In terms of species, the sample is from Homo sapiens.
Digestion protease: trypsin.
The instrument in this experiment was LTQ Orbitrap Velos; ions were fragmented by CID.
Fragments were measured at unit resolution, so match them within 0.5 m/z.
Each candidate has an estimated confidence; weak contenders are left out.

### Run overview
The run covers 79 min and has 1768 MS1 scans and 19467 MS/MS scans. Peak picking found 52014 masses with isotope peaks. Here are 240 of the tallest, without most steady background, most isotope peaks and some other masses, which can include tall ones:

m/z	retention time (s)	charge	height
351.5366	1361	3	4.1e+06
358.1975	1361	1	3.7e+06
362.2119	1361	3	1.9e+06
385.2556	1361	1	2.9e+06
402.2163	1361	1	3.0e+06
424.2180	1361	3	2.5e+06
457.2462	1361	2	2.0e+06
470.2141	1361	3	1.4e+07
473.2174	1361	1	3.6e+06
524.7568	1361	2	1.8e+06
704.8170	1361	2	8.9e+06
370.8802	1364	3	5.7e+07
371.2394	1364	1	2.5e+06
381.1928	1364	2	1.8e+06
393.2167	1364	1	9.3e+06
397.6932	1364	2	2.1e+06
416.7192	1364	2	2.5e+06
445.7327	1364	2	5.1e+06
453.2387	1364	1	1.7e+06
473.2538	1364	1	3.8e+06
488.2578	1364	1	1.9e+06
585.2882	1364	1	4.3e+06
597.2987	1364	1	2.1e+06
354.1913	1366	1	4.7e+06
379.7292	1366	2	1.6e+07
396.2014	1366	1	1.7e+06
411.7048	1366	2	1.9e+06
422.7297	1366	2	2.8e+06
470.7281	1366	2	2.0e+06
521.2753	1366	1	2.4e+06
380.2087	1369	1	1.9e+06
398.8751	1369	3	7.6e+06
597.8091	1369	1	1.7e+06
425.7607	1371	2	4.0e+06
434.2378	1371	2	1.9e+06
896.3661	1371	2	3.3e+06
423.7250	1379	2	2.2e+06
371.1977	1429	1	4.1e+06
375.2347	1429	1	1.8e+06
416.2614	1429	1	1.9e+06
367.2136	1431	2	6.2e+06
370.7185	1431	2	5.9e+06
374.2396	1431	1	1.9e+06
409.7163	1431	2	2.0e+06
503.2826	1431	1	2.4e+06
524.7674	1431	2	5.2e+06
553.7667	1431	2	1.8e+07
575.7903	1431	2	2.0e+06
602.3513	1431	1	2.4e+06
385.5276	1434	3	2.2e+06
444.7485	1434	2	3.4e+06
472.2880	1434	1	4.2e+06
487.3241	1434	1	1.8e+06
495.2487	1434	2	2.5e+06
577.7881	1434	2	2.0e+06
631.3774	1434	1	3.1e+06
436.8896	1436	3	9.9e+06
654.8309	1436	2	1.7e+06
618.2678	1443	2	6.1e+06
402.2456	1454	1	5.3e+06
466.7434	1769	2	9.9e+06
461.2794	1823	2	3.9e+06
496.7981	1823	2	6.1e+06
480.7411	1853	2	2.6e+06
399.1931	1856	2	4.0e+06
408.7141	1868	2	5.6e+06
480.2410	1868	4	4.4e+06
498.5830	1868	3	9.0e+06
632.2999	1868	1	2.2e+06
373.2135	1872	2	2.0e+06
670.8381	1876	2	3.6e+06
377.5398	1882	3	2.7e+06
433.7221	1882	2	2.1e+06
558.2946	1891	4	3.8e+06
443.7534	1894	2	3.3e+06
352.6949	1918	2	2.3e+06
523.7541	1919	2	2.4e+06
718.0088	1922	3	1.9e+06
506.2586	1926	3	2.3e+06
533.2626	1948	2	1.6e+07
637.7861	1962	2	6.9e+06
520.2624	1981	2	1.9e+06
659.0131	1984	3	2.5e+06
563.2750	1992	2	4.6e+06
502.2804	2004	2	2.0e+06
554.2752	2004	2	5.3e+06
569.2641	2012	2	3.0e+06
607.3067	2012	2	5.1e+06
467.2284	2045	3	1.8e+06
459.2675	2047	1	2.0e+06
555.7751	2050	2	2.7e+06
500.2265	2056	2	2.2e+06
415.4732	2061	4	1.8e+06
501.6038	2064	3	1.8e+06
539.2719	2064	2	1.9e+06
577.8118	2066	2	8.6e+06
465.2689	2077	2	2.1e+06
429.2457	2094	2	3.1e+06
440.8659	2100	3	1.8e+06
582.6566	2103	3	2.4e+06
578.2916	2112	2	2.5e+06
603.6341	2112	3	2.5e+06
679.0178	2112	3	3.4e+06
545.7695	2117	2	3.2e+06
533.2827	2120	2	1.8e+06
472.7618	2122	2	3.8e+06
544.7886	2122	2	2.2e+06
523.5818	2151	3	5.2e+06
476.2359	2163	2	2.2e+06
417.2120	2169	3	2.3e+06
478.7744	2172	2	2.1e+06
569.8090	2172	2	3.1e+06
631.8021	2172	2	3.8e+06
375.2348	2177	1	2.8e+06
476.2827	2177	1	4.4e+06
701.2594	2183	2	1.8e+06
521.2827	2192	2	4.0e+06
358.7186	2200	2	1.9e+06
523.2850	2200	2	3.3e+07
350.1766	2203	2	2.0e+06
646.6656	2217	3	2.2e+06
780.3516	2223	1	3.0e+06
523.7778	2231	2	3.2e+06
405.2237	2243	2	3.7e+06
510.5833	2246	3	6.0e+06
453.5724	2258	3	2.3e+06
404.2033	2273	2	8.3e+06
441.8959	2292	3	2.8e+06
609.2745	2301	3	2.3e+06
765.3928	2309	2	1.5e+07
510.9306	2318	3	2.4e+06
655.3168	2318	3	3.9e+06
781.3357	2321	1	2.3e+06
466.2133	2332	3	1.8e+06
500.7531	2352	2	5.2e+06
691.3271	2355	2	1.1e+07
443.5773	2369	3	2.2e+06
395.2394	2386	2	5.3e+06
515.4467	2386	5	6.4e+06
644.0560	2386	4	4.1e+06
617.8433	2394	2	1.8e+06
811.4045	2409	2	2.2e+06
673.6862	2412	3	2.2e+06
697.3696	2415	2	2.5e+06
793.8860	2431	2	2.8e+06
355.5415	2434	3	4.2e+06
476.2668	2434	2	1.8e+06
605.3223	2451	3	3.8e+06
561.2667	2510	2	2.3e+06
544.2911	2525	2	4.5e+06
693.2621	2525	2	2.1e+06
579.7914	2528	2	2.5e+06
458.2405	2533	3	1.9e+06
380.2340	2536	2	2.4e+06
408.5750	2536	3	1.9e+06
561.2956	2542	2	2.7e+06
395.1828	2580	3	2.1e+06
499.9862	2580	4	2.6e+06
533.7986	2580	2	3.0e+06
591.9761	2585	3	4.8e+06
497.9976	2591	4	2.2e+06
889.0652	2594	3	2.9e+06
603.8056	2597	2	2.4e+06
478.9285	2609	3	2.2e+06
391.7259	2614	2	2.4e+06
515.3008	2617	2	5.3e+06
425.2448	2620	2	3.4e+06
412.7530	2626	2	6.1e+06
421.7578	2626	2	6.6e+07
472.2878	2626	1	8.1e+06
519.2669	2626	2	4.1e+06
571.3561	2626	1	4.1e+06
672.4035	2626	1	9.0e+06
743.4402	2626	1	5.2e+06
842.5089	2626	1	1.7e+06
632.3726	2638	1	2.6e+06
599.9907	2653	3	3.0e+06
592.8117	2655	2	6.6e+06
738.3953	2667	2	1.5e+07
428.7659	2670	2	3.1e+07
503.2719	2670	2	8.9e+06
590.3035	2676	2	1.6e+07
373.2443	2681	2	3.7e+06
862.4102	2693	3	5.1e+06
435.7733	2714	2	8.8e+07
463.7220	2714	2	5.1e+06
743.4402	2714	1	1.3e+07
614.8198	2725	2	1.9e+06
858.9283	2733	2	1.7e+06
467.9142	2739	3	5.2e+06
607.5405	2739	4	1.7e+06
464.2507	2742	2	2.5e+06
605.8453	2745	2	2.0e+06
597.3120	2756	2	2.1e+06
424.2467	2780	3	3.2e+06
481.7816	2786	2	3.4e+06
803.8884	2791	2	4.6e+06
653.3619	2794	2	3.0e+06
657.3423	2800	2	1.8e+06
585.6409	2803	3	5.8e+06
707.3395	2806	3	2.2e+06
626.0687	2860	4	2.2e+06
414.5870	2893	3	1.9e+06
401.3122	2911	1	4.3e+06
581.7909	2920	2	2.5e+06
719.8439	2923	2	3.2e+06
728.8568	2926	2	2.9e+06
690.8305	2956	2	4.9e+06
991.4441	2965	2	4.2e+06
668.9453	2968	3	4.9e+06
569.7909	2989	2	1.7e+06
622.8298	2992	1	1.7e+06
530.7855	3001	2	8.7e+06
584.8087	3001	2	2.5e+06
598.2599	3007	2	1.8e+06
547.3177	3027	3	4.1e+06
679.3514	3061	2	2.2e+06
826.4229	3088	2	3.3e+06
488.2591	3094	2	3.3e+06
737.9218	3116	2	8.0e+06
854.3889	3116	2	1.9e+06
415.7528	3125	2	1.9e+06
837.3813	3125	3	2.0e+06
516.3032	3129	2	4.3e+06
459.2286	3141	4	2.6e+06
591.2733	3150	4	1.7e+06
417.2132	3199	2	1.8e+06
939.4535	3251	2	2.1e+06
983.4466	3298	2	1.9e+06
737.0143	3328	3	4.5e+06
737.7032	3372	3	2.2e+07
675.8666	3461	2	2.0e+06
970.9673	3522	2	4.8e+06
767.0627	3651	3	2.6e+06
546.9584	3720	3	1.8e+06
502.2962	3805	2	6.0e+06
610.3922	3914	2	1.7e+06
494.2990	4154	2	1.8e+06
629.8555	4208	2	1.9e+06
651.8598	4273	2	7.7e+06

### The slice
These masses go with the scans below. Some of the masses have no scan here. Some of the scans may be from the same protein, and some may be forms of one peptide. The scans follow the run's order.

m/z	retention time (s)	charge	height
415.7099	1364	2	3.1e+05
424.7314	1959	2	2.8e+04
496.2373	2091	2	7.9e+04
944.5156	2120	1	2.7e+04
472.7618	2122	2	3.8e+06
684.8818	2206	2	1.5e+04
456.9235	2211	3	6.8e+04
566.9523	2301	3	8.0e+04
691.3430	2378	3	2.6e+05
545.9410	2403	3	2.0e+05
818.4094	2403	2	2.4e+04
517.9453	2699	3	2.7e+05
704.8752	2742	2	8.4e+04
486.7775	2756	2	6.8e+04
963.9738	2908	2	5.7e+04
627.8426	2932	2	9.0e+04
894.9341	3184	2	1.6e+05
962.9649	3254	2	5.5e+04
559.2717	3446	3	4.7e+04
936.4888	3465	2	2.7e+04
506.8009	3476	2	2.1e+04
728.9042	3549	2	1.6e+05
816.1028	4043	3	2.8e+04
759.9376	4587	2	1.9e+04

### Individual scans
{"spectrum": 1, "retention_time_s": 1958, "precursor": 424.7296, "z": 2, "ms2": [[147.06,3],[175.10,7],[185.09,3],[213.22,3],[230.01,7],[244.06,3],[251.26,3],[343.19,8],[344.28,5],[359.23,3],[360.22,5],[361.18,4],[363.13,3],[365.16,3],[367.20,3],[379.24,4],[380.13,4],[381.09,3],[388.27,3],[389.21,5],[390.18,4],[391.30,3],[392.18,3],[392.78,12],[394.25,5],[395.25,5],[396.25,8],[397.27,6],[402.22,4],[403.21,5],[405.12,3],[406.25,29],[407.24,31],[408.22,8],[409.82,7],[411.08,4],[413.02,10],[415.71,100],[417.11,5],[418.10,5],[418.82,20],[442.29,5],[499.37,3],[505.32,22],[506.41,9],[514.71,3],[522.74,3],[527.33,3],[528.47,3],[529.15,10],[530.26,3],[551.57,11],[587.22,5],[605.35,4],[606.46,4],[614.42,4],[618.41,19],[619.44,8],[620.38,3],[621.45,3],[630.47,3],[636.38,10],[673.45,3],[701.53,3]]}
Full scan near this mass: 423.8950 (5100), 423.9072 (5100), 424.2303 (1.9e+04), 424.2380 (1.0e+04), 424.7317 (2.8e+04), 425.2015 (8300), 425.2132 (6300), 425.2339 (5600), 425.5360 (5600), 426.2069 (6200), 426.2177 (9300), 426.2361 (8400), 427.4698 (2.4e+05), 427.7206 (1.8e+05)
Peptide: M(ox)ATSVVPK - confident
Protein: N-acetyltransferase ESCO1 (ESCO1, Q5FWF5)
Marked peaks: 147.06 -> y1, 244.06 -> y2, 343.19 -> y3, 389.21 -> b4-H2O, 407.24 -> b4, 408.22 -> b4 13C, 415.71 -> parent-H2O^2+, 442.29 -> y4, 529.15 -> y5, 530.26 -> y5 13C, 587.22 -> b6-H2O, 605.35 -> b6

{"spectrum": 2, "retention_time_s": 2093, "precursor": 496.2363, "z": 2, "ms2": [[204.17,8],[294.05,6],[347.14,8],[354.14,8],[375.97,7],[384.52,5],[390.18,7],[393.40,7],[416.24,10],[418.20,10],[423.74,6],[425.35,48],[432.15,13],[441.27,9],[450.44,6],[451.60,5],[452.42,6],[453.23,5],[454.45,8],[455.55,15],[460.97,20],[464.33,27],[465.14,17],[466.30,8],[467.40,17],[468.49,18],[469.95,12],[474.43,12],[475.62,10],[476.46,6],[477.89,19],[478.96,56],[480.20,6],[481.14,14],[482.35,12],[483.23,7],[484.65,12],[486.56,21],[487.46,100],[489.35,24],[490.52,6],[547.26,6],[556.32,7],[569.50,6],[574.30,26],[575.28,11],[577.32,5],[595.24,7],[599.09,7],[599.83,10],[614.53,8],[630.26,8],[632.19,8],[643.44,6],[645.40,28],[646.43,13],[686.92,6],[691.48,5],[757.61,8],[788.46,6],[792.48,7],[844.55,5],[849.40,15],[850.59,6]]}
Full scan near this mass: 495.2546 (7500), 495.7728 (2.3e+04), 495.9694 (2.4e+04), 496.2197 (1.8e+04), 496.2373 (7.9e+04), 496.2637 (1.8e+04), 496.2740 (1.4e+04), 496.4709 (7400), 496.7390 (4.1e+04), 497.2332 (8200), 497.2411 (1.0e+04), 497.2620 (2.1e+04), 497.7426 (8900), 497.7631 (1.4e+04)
Peptide: AAGM(ox)ASPWGK - confident
Protein: Isoform 3 of Protein Wiz (WIZ, O95785-3)
Marked peaks: 204.17 -> y2, 347.14 -> b4, 418.20 -> b5, 425.35 -> y8^2+, 460.97 -> y9^2+, 487.46 -> parent-H2O^2+, 556.32 -> y5-H2O, 574.30 -> y5, 575.28 -> y5 13C, 645.40 -> y6, 646.43 -> y6 13C, 788.46 -> b8, 792.48 -> y7, 849.40 -> y8, 850.59 -> y8 13C

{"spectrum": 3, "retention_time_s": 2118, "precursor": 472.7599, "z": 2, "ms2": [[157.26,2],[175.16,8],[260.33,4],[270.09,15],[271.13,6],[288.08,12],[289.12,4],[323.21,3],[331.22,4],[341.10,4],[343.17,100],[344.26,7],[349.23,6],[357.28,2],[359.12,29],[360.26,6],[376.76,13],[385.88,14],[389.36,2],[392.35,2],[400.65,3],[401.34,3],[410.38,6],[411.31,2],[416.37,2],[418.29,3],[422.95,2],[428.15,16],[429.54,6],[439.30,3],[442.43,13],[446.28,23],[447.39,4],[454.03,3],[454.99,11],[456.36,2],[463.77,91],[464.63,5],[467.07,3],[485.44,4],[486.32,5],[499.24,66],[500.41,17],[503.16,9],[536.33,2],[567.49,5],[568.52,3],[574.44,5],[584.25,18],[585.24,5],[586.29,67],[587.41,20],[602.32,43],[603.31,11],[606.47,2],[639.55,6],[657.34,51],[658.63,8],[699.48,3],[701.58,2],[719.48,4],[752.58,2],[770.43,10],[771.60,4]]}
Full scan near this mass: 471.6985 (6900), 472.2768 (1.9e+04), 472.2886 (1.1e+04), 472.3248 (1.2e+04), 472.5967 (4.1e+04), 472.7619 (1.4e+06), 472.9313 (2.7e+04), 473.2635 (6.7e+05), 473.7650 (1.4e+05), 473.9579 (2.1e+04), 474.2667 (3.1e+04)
Peptide: GDAVVGASLR - probable
Protein: Growth hormone secretagogue receptor type 1 (GHSR, Q92847)
Marked peaks: 175.16 -> y1, 288.08 -> y2, 343.17 -> b4, 357.28 -> y3-H2O, 446.28 -> y4, 447.39 -> y4 13C, 463.77 -> parent-H2O^2+, 486.32 -> y5-NH3, 499.24 -> b6, 500.41 -> b6 13C, 503.16 -> y5, 602.32 -> y6, 603.31 -> y6 13C, 657.34 -> b8, 770.43 -> b9, 771.60 -> b9 13C

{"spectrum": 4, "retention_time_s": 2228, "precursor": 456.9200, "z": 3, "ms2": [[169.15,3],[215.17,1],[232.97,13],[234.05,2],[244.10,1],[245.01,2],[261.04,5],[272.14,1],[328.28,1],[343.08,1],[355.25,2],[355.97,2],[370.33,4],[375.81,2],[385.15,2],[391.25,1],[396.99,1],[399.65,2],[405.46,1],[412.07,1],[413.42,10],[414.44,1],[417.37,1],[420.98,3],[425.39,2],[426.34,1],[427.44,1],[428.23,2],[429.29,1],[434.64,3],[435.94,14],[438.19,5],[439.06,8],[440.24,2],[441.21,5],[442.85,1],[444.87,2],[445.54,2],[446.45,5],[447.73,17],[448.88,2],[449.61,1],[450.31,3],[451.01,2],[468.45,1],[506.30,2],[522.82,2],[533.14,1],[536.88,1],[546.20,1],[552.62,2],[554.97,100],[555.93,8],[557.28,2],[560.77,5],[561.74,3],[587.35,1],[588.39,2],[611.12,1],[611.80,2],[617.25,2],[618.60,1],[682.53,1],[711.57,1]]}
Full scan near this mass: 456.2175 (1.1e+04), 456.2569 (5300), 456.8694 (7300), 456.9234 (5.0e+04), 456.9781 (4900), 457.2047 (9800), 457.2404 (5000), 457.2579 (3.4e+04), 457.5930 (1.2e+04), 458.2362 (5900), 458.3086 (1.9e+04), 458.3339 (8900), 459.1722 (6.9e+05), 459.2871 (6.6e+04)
Peptide: M(ox)IPPTKPEIQAK - probable
Protein: SURP and G-patch domain-containing protein 2 (SUGP2, Q8IX01)
Marked peaks: 232.97 -> a2, 261.04 -> b2, 441.21 -> y4-H2O, 506.30 -> y9^2+, 554.97 -> y10^2+

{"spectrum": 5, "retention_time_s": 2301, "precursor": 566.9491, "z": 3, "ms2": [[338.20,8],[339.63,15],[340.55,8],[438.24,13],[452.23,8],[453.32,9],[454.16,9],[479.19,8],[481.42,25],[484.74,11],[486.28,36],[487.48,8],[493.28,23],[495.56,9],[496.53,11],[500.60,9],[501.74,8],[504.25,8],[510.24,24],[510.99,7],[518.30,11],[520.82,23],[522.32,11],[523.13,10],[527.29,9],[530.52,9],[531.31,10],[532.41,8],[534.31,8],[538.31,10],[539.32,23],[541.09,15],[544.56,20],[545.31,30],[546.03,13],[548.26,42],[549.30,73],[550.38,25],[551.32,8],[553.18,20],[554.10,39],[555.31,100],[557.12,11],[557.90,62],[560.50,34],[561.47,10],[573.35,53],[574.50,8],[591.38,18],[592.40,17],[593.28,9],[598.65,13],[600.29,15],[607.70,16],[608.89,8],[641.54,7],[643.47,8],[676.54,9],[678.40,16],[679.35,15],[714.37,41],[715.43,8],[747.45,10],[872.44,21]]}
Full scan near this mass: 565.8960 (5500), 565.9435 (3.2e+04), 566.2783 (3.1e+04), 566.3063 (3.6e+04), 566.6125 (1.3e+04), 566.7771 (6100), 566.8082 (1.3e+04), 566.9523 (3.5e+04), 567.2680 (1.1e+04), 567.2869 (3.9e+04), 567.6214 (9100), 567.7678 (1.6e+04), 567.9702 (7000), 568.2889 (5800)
Peptide: RTESVPSDINNPVDR - probable
Protein: Kinase suppressor of Ras 1 (KSR1, Q8IVT5)
Marked peaks: 486.28 -> y4, 493.28 -> b9^2+, 573.35 -> b5, 574.50 -> b5 13C, 600.29 -> y5, 714.37 -> y6, 715.43 -> y6 13C, 872.44 -> b8

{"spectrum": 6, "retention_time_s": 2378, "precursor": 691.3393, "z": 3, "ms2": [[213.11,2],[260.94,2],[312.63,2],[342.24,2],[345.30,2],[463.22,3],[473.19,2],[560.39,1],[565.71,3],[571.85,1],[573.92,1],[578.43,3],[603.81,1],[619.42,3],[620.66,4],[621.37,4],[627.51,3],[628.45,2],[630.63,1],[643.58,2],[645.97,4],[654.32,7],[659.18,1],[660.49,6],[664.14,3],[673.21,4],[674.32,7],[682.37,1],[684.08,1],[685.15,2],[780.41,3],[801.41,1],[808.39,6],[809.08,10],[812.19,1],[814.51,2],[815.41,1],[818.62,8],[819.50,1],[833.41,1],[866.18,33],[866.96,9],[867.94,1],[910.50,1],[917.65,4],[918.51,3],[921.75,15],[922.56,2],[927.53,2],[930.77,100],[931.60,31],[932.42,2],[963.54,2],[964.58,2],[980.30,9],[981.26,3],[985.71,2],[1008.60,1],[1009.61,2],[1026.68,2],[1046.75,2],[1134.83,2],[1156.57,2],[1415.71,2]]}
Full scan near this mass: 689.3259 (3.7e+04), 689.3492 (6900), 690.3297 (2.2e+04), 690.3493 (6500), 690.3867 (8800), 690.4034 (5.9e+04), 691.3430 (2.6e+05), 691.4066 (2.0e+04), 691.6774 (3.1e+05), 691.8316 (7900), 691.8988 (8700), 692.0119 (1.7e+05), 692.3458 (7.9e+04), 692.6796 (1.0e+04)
Peptide: IVEN(deam)GQERVEVEEDGQLK - likely; alternatively IVENGQ(deam)ERVEVEEDGQLK - unlikely
Positional isomers that this scan does not fully resolve.
Protein: DnaJ homolog subfamily B member 6 (DNAJB6, O75190) (or a close relative)
Marked peaks (best match): 213.11 -> b2, 578.43 -> b10^2+, 808.39 -> y14^2+, 814.51 -> b14^2+, 818.62 -> y7, 819.50 -> y7 13C, 866.18 -> y15^2+, 917.65 -> y8, 918.51 -> y8 13C, 921.75 -> y16-H2O^2+, 927.53 -> b8, 930.77 -> y16^2+, 963.54 -> b17^2+, 980.30 -> y17^2+, 1026.68 -> b9

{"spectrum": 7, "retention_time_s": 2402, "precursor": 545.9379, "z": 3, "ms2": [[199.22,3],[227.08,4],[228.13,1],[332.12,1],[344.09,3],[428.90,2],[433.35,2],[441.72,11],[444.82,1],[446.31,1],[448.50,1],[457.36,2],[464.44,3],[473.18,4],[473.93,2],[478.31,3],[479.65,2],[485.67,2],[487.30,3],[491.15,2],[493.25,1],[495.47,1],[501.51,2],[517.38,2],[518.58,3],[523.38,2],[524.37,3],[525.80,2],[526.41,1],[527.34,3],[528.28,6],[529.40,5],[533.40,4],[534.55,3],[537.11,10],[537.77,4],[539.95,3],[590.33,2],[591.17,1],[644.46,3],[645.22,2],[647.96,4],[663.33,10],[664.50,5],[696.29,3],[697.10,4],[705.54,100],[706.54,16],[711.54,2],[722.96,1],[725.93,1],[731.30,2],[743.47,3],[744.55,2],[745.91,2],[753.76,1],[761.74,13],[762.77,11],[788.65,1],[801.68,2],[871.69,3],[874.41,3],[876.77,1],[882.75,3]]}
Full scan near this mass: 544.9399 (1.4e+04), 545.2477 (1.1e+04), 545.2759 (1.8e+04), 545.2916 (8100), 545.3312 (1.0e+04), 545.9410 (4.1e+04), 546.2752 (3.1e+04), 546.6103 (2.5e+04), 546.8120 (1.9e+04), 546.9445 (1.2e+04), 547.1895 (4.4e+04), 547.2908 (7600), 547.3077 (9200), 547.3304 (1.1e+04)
Peptide: ILDDSKDSVGDSLSGK - probable
Marked peaks: 199.22 -> a2, 227.08 -> b2, 473.18 -> y5-H2O, 487.30 -> b9^2+, 491.15 -> y5, 647.96 -> y13^2+, 663.33 -> y7, 664.50 -> y7 13C, 705.54 -> y14^2+, 761.74 -> y15^2+, 874.41 -> b8

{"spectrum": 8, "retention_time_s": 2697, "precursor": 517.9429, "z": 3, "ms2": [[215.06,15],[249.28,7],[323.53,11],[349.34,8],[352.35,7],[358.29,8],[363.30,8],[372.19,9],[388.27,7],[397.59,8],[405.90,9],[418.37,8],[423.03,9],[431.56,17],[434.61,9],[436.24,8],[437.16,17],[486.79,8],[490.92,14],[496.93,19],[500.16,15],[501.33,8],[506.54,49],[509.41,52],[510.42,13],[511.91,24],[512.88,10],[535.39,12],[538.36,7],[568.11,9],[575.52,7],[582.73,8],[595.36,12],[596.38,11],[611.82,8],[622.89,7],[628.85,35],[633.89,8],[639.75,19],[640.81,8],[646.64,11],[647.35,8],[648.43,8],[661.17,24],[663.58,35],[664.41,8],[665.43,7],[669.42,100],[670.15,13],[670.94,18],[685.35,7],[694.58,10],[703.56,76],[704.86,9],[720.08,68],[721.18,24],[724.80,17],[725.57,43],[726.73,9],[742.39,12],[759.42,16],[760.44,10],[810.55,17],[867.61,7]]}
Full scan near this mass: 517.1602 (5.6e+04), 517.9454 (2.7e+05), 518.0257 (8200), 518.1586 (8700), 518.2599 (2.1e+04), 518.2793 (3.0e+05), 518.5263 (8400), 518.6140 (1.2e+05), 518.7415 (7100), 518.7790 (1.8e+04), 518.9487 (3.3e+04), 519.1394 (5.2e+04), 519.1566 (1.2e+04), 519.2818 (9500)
Peptide: LTDKNLGFQM(ox)LQK - confident
Protein: SURP and G-patch domain-containing protein 2 (SUGP2, Q8IX01)
Marked peaks: 215.06 -> b2, 372.19 -> b7^2+, 388.27 -> y3, 405.90 -> y6^2+, 434.61 -> y7^2+, 490.92 -> y8^2+, 509.41 -> b9^2+, 535.39 -> y4, 611.82 -> y10^2+, 639.75 -> b11^2+, 663.58 -> y5, 664.41 -> y5 13C, 669.42 -> y11^2+, 685.35 -> b6, 694.58 -> b12-H2O^2+, 703.56 -> b12^2+, 720.08 -> y12^2+, 742.39 -> b7, 810.55 -> y6, 867.61 -> y7

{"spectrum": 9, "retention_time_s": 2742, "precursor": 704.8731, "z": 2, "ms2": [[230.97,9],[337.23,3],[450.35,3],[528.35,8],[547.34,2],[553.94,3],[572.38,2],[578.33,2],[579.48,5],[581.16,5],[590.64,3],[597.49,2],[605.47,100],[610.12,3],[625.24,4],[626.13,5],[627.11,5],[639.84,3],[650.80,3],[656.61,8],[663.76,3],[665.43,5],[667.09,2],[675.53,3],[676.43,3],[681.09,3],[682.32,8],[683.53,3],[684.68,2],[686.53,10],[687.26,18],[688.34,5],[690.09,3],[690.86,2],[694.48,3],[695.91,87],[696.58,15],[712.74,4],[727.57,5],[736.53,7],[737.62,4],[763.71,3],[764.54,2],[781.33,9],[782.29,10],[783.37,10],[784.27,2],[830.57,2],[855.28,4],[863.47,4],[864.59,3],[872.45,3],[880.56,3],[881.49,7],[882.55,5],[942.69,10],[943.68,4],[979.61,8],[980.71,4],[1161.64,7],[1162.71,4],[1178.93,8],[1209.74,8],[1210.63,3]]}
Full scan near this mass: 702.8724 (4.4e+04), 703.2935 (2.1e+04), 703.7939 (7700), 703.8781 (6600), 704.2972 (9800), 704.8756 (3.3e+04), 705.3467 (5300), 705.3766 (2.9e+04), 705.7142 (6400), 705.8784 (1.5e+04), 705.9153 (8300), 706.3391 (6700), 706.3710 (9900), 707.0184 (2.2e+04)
Peptide: QAPGLSQAKPSLPD - confident
Protein: SURP and G-patch domain-containing protein 2 (SUGP2, Q8IX01)
Marked peaks: 230.97 -> y2, 337.23 -> b4-NH3, 450.35 -> b5-NH3, 528.35 -> y5, 605.47 -> y12^2+, 656.61 -> y6, 665.43 -> b7-NH3, 682.32 -> b7, 695.91 -> parent-H2O^2+, 727.57 -> y7, 736.53 -> b8-NH3, 737.62 -> b8-NH3 13C, 863.47 -> b9-H2O, 881.49 -> b9, 882.55 -> b9 13C, 942.69 -> y9, 943.68 -> y9 13C, 1161.64 -> b12-NH3, 1162.71 -> b12-NH3 13C, 1178.93 -> b12, 1209.74 -> y12, 1210.63 -> y12 13C

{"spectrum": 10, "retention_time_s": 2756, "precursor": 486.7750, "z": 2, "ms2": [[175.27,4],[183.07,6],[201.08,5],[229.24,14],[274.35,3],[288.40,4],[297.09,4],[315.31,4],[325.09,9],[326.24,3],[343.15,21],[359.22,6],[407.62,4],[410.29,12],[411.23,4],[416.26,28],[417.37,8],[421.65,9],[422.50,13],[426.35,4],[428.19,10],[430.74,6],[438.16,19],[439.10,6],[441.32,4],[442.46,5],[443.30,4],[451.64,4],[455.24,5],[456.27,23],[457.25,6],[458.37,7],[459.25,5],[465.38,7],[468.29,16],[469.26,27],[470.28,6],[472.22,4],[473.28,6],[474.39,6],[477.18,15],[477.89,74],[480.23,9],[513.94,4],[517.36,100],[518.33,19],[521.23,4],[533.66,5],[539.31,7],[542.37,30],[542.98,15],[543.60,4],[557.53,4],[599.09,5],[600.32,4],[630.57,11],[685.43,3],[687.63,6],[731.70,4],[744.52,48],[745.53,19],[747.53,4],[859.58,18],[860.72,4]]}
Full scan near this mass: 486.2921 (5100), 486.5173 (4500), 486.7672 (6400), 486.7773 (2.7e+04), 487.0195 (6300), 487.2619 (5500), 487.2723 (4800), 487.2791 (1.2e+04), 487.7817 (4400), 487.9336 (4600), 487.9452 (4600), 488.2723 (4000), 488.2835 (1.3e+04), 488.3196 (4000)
Peptide: IDGGITGALR - confident
Protein: Chromodomain-helicase-DNA-binding protein 3 (CHD3, Q12873)
Marked peaks: 175.27 -> y1, 229.24 -> b2, 288.40 -> y2, 315.31 -> a4, 325.09 -> b4-H2O, 343.15 -> b4, 359.22 -> y3, 416.26 -> y4, 417.37 -> y4 13C, 438.16 -> b5-H2O, 439.10 -> b5-H2O 13C, 456.27 -> b5, 457.25 -> b5 13C, 477.89 -> parent-H2O^2+, 517.36 -> y5, 518.33 -> y5 13C, 539.31 -> b6-H2O, 557.53 -> b6, 630.57 -> y6, 685.43 -> b8, 744.52 -> y8, 745.53 -> y8 13C, 859.58 -> y9, 860.72 -> y9 13C

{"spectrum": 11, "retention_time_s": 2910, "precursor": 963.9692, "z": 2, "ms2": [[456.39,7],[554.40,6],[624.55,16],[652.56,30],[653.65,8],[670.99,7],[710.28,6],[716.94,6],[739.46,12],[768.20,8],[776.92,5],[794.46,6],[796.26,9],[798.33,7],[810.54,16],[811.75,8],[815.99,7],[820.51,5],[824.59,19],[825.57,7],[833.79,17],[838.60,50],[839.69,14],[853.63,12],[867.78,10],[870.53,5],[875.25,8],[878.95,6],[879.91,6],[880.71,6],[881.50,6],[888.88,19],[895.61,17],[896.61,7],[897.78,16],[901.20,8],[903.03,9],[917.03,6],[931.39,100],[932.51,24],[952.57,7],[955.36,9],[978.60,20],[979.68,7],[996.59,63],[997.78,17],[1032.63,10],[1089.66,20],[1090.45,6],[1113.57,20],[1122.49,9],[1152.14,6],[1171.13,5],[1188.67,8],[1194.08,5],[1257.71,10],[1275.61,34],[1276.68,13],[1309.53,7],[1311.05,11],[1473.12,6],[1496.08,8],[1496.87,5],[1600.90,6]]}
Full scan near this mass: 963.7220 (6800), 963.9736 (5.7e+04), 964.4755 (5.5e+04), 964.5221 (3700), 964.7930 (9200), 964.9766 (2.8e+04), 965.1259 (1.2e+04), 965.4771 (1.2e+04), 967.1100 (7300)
Peptide: GIREPVSVGTPSEGEGLGAD - confident
Protein: SURP and G-patch domain-containing protein 2 (SUGP2, Q8IX01)
Marked peaks: 456.39 -> b4, 624.55 -> a6, 652.56 -> b6, 653.65 -> b6 13C, 739.46 -> b7, 810.54 -> a8, 820.51 -> b8-H2O, 833.79 -> b17^2+, 838.60 -> b8, 839.69 -> b8 13C, 867.78 -> a9, 878.95 -> y18^2+, 895.61 -> b9, 896.61 -> b9 13C, 897.78 -> b19^2+, 931.39 -> y10, 932.51 -> y10 13C, 955.36 -> parent-H2O^2+, 978.60 -> b10-H2O, 996.59 -> b10, 997.78 -> b10 13C, 1032.63 -> y11, 1089.66 -> y12, 1188.67 -> y13, 1257.71 -> y14-H2O, 1275.61 -> y14, 1276.68 -> y14 13C, 1496.08 -> b15, 1600.90 -> y17

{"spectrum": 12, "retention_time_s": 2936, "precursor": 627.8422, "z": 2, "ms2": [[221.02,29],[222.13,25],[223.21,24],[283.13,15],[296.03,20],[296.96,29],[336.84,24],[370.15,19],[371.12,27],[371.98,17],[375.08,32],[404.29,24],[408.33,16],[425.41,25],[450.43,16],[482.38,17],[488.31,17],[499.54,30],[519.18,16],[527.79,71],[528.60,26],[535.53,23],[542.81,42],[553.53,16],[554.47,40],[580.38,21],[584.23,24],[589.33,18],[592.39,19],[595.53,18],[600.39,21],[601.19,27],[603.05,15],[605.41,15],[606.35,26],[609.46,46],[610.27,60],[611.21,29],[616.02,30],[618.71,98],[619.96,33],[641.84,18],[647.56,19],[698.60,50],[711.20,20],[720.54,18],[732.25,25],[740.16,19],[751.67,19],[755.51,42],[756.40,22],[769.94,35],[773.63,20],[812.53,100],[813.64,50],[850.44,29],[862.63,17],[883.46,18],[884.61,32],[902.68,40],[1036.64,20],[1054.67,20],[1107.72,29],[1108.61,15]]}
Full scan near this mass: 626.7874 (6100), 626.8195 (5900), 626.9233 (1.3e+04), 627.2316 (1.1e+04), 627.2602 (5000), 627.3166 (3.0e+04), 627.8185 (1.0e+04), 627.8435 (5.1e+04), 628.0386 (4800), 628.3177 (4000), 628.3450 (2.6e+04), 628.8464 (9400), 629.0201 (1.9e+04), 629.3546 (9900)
Peptide: SLGGGAGGPLLAER - confident
Protein: Zinc finger and BTB domain-containing protein 10 (ZBTB10, Q96DT7)
Marked peaks: 375.08 -> y3, 425.41 -> b6-H2O, 482.38 -> b7-H2O, 488.31 -> y4, 499.54 -> y11^2+, 527.79 -> y12^2+, 601.19 -> y5, 618.71 -> parent-H2O^2+, 698.60 -> y6, 755.51 -> y7, 756.40 -> y7 13C, 812.53 -> y8, 813.64 -> y8 13C, 862.63 -> b11-H2O, 883.46 -> y9, 1036.64 -> y12-H2O, 1054.67 -> y12

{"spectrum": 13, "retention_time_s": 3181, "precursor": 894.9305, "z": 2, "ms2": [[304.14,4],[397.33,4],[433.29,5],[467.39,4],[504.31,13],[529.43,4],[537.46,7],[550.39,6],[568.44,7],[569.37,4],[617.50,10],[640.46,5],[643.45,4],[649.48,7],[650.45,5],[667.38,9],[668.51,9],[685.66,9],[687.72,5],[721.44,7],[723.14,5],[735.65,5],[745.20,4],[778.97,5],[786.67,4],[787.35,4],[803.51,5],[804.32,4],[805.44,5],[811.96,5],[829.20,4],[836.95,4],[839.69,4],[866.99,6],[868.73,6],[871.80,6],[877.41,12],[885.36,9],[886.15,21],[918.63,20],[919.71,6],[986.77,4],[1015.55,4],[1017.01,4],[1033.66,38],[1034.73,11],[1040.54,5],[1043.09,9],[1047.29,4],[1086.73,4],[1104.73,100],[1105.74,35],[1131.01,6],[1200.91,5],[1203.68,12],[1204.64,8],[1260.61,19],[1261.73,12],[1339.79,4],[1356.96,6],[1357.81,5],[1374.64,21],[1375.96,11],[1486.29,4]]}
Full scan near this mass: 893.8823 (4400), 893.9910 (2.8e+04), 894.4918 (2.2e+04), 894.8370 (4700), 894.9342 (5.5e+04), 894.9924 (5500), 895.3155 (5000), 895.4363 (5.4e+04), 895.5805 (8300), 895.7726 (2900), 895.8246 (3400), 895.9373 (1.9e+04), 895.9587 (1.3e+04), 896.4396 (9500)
Peptide: SLTINGVADDDALAEER - confident
Protein: DnaJ homolog subfamily B member 6 (DNAJB6, O75190)
Marked peaks: 304.14 -> y2, 397.33 -> b4-H2O, 433.29 -> y3, 504.31 -> y4, 529.43 -> b5, 568.44 -> b6-H2O, 617.50 -> y5, 667.38 -> b7-H2O, 685.66 -> b7, 803.51 -> y7, 871.80 -> b9, 886.15 -> parent-H2O^2+, 918.63 -> y8, 919.71 -> y8 13C, 986.77 -> b10, 1015.55 -> y9-H2O, 1033.66 -> y9, 1034.73 -> y9 13C, 1086.73 -> y10-H2O, 1104.73 -> y10, 1105.74 -> y10 13C, 1203.68 -> y11, 1204.64 -> y11 13C, 1260.61 -> y12, 1261.73 -> y12 13C, 1339.79 -> b14-NH3, 1356.96 -> b14, 1374.64 -> y13

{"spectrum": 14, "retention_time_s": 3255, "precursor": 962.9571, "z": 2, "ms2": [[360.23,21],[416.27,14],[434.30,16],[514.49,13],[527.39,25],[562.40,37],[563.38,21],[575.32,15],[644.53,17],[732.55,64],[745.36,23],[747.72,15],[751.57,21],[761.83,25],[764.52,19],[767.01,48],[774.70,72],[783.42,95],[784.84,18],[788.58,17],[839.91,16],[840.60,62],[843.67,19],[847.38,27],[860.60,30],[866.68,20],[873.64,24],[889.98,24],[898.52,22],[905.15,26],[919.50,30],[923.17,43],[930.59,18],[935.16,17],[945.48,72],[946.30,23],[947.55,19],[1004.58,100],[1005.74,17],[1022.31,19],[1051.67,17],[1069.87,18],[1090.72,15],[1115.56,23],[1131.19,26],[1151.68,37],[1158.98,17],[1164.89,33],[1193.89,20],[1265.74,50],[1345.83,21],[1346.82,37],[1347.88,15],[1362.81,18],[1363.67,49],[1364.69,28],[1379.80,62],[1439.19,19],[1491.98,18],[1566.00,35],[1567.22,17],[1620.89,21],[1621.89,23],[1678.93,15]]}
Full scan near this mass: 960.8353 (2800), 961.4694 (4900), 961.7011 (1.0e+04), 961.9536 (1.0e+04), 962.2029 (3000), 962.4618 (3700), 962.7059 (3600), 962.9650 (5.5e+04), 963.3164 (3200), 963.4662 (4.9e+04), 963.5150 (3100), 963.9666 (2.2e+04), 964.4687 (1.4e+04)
Peptide: VFIWNNM(ox)GSQGIQETGK - confident
Protein: Zinc finger and BTB domain-containing protein 10 (ZBTB10, Q96DT7)
Marked peaks: 360.23 -> b3, 416.27 -> y4-H2O, 434.30 -> y4, 562.40 -> y5, 732.55 -> y7, 774.70 -> b6 or y14-H2O^2+, 783.42 -> y14^2+, 860.60 -> y8, 930.59 -> y9-NH3, 1004.58 -> y10, 1005.74 -> y10 13C, 1151.68 -> y11, 1265.74 -> y12, 1345.83 -> b12-H2O, 1362.81 -> y13-NH3, 1363.67 -> b12, 1364.69 -> b12 13C, 1379.80 -> y13, 1491.98 -> b13, 1566.00 -> y14, 1620.89 -> b14, 1621.89 -> b14 13C, 1678.93 -> y15

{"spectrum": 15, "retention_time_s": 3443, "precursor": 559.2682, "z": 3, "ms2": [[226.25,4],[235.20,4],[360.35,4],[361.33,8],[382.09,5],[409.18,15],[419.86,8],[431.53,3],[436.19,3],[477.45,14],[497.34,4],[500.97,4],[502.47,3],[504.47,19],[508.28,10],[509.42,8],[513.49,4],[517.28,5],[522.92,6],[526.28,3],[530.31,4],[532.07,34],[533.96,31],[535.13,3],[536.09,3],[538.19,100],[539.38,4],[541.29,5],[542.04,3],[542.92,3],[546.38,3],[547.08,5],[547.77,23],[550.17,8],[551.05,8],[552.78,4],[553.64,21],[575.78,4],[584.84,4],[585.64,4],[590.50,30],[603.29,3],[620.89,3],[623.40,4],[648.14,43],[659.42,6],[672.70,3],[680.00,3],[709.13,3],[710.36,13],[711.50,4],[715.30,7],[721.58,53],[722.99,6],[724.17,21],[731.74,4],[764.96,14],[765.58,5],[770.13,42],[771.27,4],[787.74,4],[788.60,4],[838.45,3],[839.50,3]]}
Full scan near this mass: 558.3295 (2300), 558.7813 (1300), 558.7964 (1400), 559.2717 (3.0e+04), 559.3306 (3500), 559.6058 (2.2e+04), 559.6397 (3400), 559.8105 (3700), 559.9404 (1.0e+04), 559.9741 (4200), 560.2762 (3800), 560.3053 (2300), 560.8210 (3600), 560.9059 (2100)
Peptide: M(ox)SFDIIDKSDVFSR - confident
Protein: SURP and G-patch domain-containing protein 2 (SUGP2, Q8IX01)
Marked peaks: 235.20 -> b2, 382.09 -> b3, 409.18 -> y3, 477.45 -> y8^2+, 504.47 -> y13-H2O^3+, 508.28 -> y4, 533.96 -> y9^2+, 553.64 -> parent-H2O^3+, 590.50 -> y10^2+, 623.40 -> y5, 648.14 -> y11^2+, 710.36 -> y6, 711.50 -> y6 13C, 721.58 -> y12^2+, 764.96 -> y13^2+

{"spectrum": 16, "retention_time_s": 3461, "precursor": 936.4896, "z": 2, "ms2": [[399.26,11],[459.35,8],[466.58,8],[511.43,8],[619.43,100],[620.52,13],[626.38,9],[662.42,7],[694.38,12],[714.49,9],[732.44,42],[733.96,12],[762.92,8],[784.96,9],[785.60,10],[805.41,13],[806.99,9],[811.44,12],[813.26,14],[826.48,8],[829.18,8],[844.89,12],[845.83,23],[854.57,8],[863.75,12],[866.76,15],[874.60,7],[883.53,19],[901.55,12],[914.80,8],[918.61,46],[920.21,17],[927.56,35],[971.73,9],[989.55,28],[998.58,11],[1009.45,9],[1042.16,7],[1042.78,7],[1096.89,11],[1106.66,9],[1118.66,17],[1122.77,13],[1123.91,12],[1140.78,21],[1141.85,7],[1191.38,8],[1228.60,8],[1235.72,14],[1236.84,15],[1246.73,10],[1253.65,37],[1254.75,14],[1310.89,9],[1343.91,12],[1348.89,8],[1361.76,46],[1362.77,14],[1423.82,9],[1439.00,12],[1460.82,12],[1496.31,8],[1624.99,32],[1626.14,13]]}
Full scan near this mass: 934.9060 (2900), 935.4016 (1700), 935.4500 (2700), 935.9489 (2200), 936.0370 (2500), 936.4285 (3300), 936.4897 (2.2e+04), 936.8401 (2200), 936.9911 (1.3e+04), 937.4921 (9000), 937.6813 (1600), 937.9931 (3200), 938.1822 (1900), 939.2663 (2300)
Peptide: ALNIVDQEGSLLGKGETQ - confident
Protein: SURP and G-patch domain-containing protein 2 (SUGP2, Q8IX01)
Marked peaks: 511.43 -> b5, 619.43 -> y6, 620.52 -> y6 13C, 626.38 -> b6, 714.49 -> y7-H2O, 732.44 -> y7, 813.26 -> b16^2+, 863.75 -> b17^2+, 883.53 -> b8, 927.56 -> parent-H2O^2+, 989.55 -> y10, 1118.66 -> y11, 1122.77 -> b11-H2O, 1140.78 -> b11, 1141.85 -> b11 13C, 1235.72 -> b12-H2O, 1236.84 -> b12-NH3, 1246.73 -> y12, 1253.65 -> b12, 1254.75 -> b12 13C, 1310.89 -> b13, 1361.76 -> y13, 1362.77 -> y13 13C, 1439.00 -> b14, 1460.82 -> y14, 1624.99 -> b16, 1626.14 -> b16 13C

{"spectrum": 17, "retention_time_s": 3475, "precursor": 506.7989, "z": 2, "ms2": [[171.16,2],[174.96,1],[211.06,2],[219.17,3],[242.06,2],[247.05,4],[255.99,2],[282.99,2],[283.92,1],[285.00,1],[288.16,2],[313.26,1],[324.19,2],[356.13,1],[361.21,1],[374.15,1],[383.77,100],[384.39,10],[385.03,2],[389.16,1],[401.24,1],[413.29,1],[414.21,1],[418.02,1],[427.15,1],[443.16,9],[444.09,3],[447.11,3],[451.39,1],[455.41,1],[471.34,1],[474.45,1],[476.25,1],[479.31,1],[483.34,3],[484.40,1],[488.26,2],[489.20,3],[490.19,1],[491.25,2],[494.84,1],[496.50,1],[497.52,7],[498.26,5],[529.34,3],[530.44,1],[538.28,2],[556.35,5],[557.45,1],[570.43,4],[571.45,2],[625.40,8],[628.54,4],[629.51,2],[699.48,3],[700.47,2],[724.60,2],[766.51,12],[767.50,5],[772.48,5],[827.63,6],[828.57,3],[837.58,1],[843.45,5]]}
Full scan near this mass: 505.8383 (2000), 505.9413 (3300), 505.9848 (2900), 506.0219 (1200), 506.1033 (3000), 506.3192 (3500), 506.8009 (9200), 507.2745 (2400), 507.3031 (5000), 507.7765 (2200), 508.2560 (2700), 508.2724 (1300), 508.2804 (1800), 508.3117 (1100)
Peptide: FVPLLPGNR - unlikely
Protein: DNA-dependent protein kinase catalytic subunit (PRKDC, P78527), if the peptide is right
Marked peaks: 219.17 -> a2, 247.05 -> b2, 383.77 -> y7^2+, 443.16 -> y4, 444.09 -> y4 13C, 556.35 -> y5, 557.45 -> y5 13C, 570.43 -> b5, 571.45 -> b5 13C, 766.51 -> y7, 767.50 -> y7 13C

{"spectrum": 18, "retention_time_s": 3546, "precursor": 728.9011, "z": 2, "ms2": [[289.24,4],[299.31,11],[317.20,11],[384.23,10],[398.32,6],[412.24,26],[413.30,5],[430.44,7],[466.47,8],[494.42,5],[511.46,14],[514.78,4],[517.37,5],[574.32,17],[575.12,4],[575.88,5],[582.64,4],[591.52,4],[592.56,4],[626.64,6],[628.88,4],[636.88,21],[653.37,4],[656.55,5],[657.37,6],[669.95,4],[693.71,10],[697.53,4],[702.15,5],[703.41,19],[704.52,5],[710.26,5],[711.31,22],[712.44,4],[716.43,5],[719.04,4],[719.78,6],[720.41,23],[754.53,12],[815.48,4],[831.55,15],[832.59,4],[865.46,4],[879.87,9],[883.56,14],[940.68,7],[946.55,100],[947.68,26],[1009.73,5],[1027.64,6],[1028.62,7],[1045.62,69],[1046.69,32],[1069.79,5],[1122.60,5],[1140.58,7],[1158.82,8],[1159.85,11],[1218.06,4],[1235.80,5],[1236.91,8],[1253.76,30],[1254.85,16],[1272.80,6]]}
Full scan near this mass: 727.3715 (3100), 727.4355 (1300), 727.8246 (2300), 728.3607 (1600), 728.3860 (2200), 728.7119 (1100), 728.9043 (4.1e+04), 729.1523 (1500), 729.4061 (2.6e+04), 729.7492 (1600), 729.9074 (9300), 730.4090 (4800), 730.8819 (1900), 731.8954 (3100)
Against scan 16, this peptide measures about 415.18 Da lighter. Shared peaks include that scan's b5, b8 and b12. Moved by the same mass: that scan's y7 to 317.20 (y3 here), y10 to 574.32 (y6 here), y11 to 703.41 (y7 here), y12 to 831.55 (y8 here), y13 to 946.55 (y9 here).
Peptide: ALNIVDQEGSLLGK - confident
Protein: SURP and G-patch domain-containing protein 2 (SUGP2, Q8IX01)
Marked peaks: 299.31 -> b3, 317.20 -> y3, 384.23 -> a4, 412.24 -> b4, 430.44 -> y4, 494.42 -> b5-NH3, 511.46 -> b5, 517.37 -> y5, 574.32 -> y6, 636.88 -> y12^2+, 693.71 -> y13^2+, 703.41 -> y7, 704.52 -> y7 13C, 754.53 -> b7, 831.55 -> y8, 832.59 -> y8 13C, 865.46 -> b8-H2O, 883.56 -> b8, 940.68 -> b9, 946.55 -> y9, 947.68 -> y9 13C, 1028.62 -> y10-NH3, 1045.62 -> y10, 1046.69 -> y10 13C, 1122.60 -> b11-H2O, 1158.82 -> y11, 1235.80 -> b12-H2O, 1253.76 -> b12, 1254.85 -> b12 13C, 1272.80 -> y12

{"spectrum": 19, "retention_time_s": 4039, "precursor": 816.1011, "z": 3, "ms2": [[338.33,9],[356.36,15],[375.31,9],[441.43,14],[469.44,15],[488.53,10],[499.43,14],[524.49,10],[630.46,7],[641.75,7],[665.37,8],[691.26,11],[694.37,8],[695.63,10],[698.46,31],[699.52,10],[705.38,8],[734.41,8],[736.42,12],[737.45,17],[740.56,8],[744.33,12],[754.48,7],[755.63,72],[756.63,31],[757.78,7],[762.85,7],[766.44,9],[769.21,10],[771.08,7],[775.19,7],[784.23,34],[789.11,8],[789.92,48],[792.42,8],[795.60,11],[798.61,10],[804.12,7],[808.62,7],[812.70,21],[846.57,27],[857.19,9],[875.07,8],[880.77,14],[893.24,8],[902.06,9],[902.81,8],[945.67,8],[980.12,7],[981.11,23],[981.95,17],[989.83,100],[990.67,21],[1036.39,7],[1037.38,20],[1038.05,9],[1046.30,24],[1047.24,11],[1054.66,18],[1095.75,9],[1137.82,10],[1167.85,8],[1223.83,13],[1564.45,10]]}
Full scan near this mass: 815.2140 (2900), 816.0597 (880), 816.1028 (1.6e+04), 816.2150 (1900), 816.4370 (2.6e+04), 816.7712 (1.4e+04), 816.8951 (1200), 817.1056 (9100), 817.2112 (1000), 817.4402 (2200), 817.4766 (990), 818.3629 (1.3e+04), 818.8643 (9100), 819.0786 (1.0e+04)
Against scan 12, the neutral mass is about 1191.61 Da heavier. Recurring here: scan 12's y3, y4, y6, y8, y11^2+ and y12.
Peptide: ELLLPQDAGGPTSLGGGAGGPLLAER - probable
Protein: Zinc finger and BTB domain-containing protein 10 (ZBTB10, Q96DT7)
Marked peaks: 338.33 -> b3-H2O, 356.36 -> b3, 375.31 -> y3, 469.44 -> b4, 488.53 -> y4, 499.43 -> y11^2+, 694.37 -> b6, 698.46 -> y6, 699.52 -> y6 13C, 755.63 -> y7 or y17^2+, 775.19 -> y18-H2O^2+, 784.23 -> y18^2+, 795.60 -> y8-NH3, 812.70 -> y8, 846.57 -> b19^2+, 875.07 -> b20^2+, 880.77 -> b8, 980.12 -> b22^2+, 989.83 -> y22^2+, 1046.30 -> y23^2+, 1054.66 -> y12, 1167.85 -> y13

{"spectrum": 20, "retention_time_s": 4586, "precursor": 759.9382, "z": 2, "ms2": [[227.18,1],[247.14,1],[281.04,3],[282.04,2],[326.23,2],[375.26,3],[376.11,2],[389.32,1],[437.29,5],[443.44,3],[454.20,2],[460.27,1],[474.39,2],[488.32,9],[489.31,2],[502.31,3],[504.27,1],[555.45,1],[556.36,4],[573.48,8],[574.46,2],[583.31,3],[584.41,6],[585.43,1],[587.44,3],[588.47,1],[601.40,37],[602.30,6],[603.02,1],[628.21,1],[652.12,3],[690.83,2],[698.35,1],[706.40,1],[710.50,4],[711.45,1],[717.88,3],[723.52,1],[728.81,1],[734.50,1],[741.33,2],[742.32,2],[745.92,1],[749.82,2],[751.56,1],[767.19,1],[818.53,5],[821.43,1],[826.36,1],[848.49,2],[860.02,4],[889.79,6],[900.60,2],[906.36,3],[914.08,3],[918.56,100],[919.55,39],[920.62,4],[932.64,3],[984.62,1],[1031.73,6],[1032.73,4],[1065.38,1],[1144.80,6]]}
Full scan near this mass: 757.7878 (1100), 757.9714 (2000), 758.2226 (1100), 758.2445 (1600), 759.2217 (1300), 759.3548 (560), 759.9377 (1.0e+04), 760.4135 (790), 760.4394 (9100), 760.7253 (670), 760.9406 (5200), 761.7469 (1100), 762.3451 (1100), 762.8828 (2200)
Peptide: VFQLLPSFPTLTR - confident
Protein: Kinase suppressor of Ras 1 (KSR1, Q8IVT5)
Marked peaks: 375.26 -> b3, 389.32 -> y3, 488.32 -> b4, 489.31 -> b4 13C, 573.48 -> a5, 583.31 -> b5-H2O, 584.41 -> b5-NH3, 585.43 -> b5-NH3 13C, 587.44 -> y5, 588.47 -> y5 13C, 601.40 -> b5, 602.30 -> b5 13C, 710.50 -> y12^2+, 918.56 -> y8, 919.55 -> y8 13C, 932.64 -> b8, 1031.73 -> y9, 1032.73 -> y9 13C, 1144.80 -> y10

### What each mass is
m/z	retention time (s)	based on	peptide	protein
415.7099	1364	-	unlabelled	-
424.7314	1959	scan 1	M(ox)ATSVVPK	ESCO1
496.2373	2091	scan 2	AAGM(ox)ASPWGK	WIZ
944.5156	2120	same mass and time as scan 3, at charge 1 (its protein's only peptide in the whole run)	GDAVVGASLR	GHSR (rests on one peptide)
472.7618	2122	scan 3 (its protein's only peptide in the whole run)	GDAVVGASLR	GHSR (rests on one peptide)
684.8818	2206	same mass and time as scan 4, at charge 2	M(ox)IPPTKPEIQAK	SUGP2
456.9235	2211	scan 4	M(ox)IPPTKPEIQAK	SUGP2
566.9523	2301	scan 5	RTESVPSDINNPVDR	KSR1
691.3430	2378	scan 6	IVEN(deam)GQERVEVEEDGQLK (site uncertain)	DNAJB6 (or a close relative)
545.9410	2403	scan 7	ILDDSKDSVGDSLSGK	-
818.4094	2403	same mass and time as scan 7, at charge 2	ILDDSKDSVGDSLSGK	-
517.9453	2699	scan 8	LTDKNLGFQM(ox)LQK	SUGP2
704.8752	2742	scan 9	QAPGLSQAKPSLPD	SUGP2
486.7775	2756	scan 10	IDGGITGALR	CHD3
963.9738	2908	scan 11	GIREPVSVGTPSEGEGLGAD	SUGP2
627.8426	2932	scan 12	SLGGGAGGPLLAER	ZBTB10
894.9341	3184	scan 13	SLTINGVADDDALAEER	DNAJB6
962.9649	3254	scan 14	VFIWNNM(ox)GSQGIQETGK	ZBTB10
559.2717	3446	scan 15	M(ox)SFDIIDKSDVFSR	SUGP2
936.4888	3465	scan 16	ALNIVDQEGSLLGKGETQ	SUGP2
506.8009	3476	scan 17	FVPLLPGNR (only a guess)	PRKDC, if the peptide is right
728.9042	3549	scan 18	ALNIVDQEGSLLGK	SUGP2
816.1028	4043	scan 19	ELLLPQDAGGPTSLGGGAGGPLLAER	ZBTB10
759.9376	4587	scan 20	VFQLLPSFPTLTR	KSR1

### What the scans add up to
- Scans 4, 8, 9, 11, 15, 16 and 18: 7 peptides of SURP and G-patch domain-containing protein 2 (SUGP2, Q8IX01). These scans cover residues 215-232, 314-327, 558-569, 716-729, 1009-1021 and 1036-1055 of its 1082 residues.
- Scans 5 and 20: 2 peptides of Kinase suppressor of Ras 1 (KSR1, Q8IVT5). These scans cover residues 296-308 and 403-417 of its 923 residues.
- Scans 6 and 13: 2 peptides of DnaJ homolog subfamily B member 6 (DNAJB6, O75190). These scans cover residues 208-242 of its 326 residues. 1 of the peptides could also come from a close relative.
- Scans 12, 14 and 19: 3 peptides of Zinc finger and BTB domain-containing protein 10 (ZBTB10, Q96DT7). These scans cover residues 93-118 and 557-573 of its 871 residues.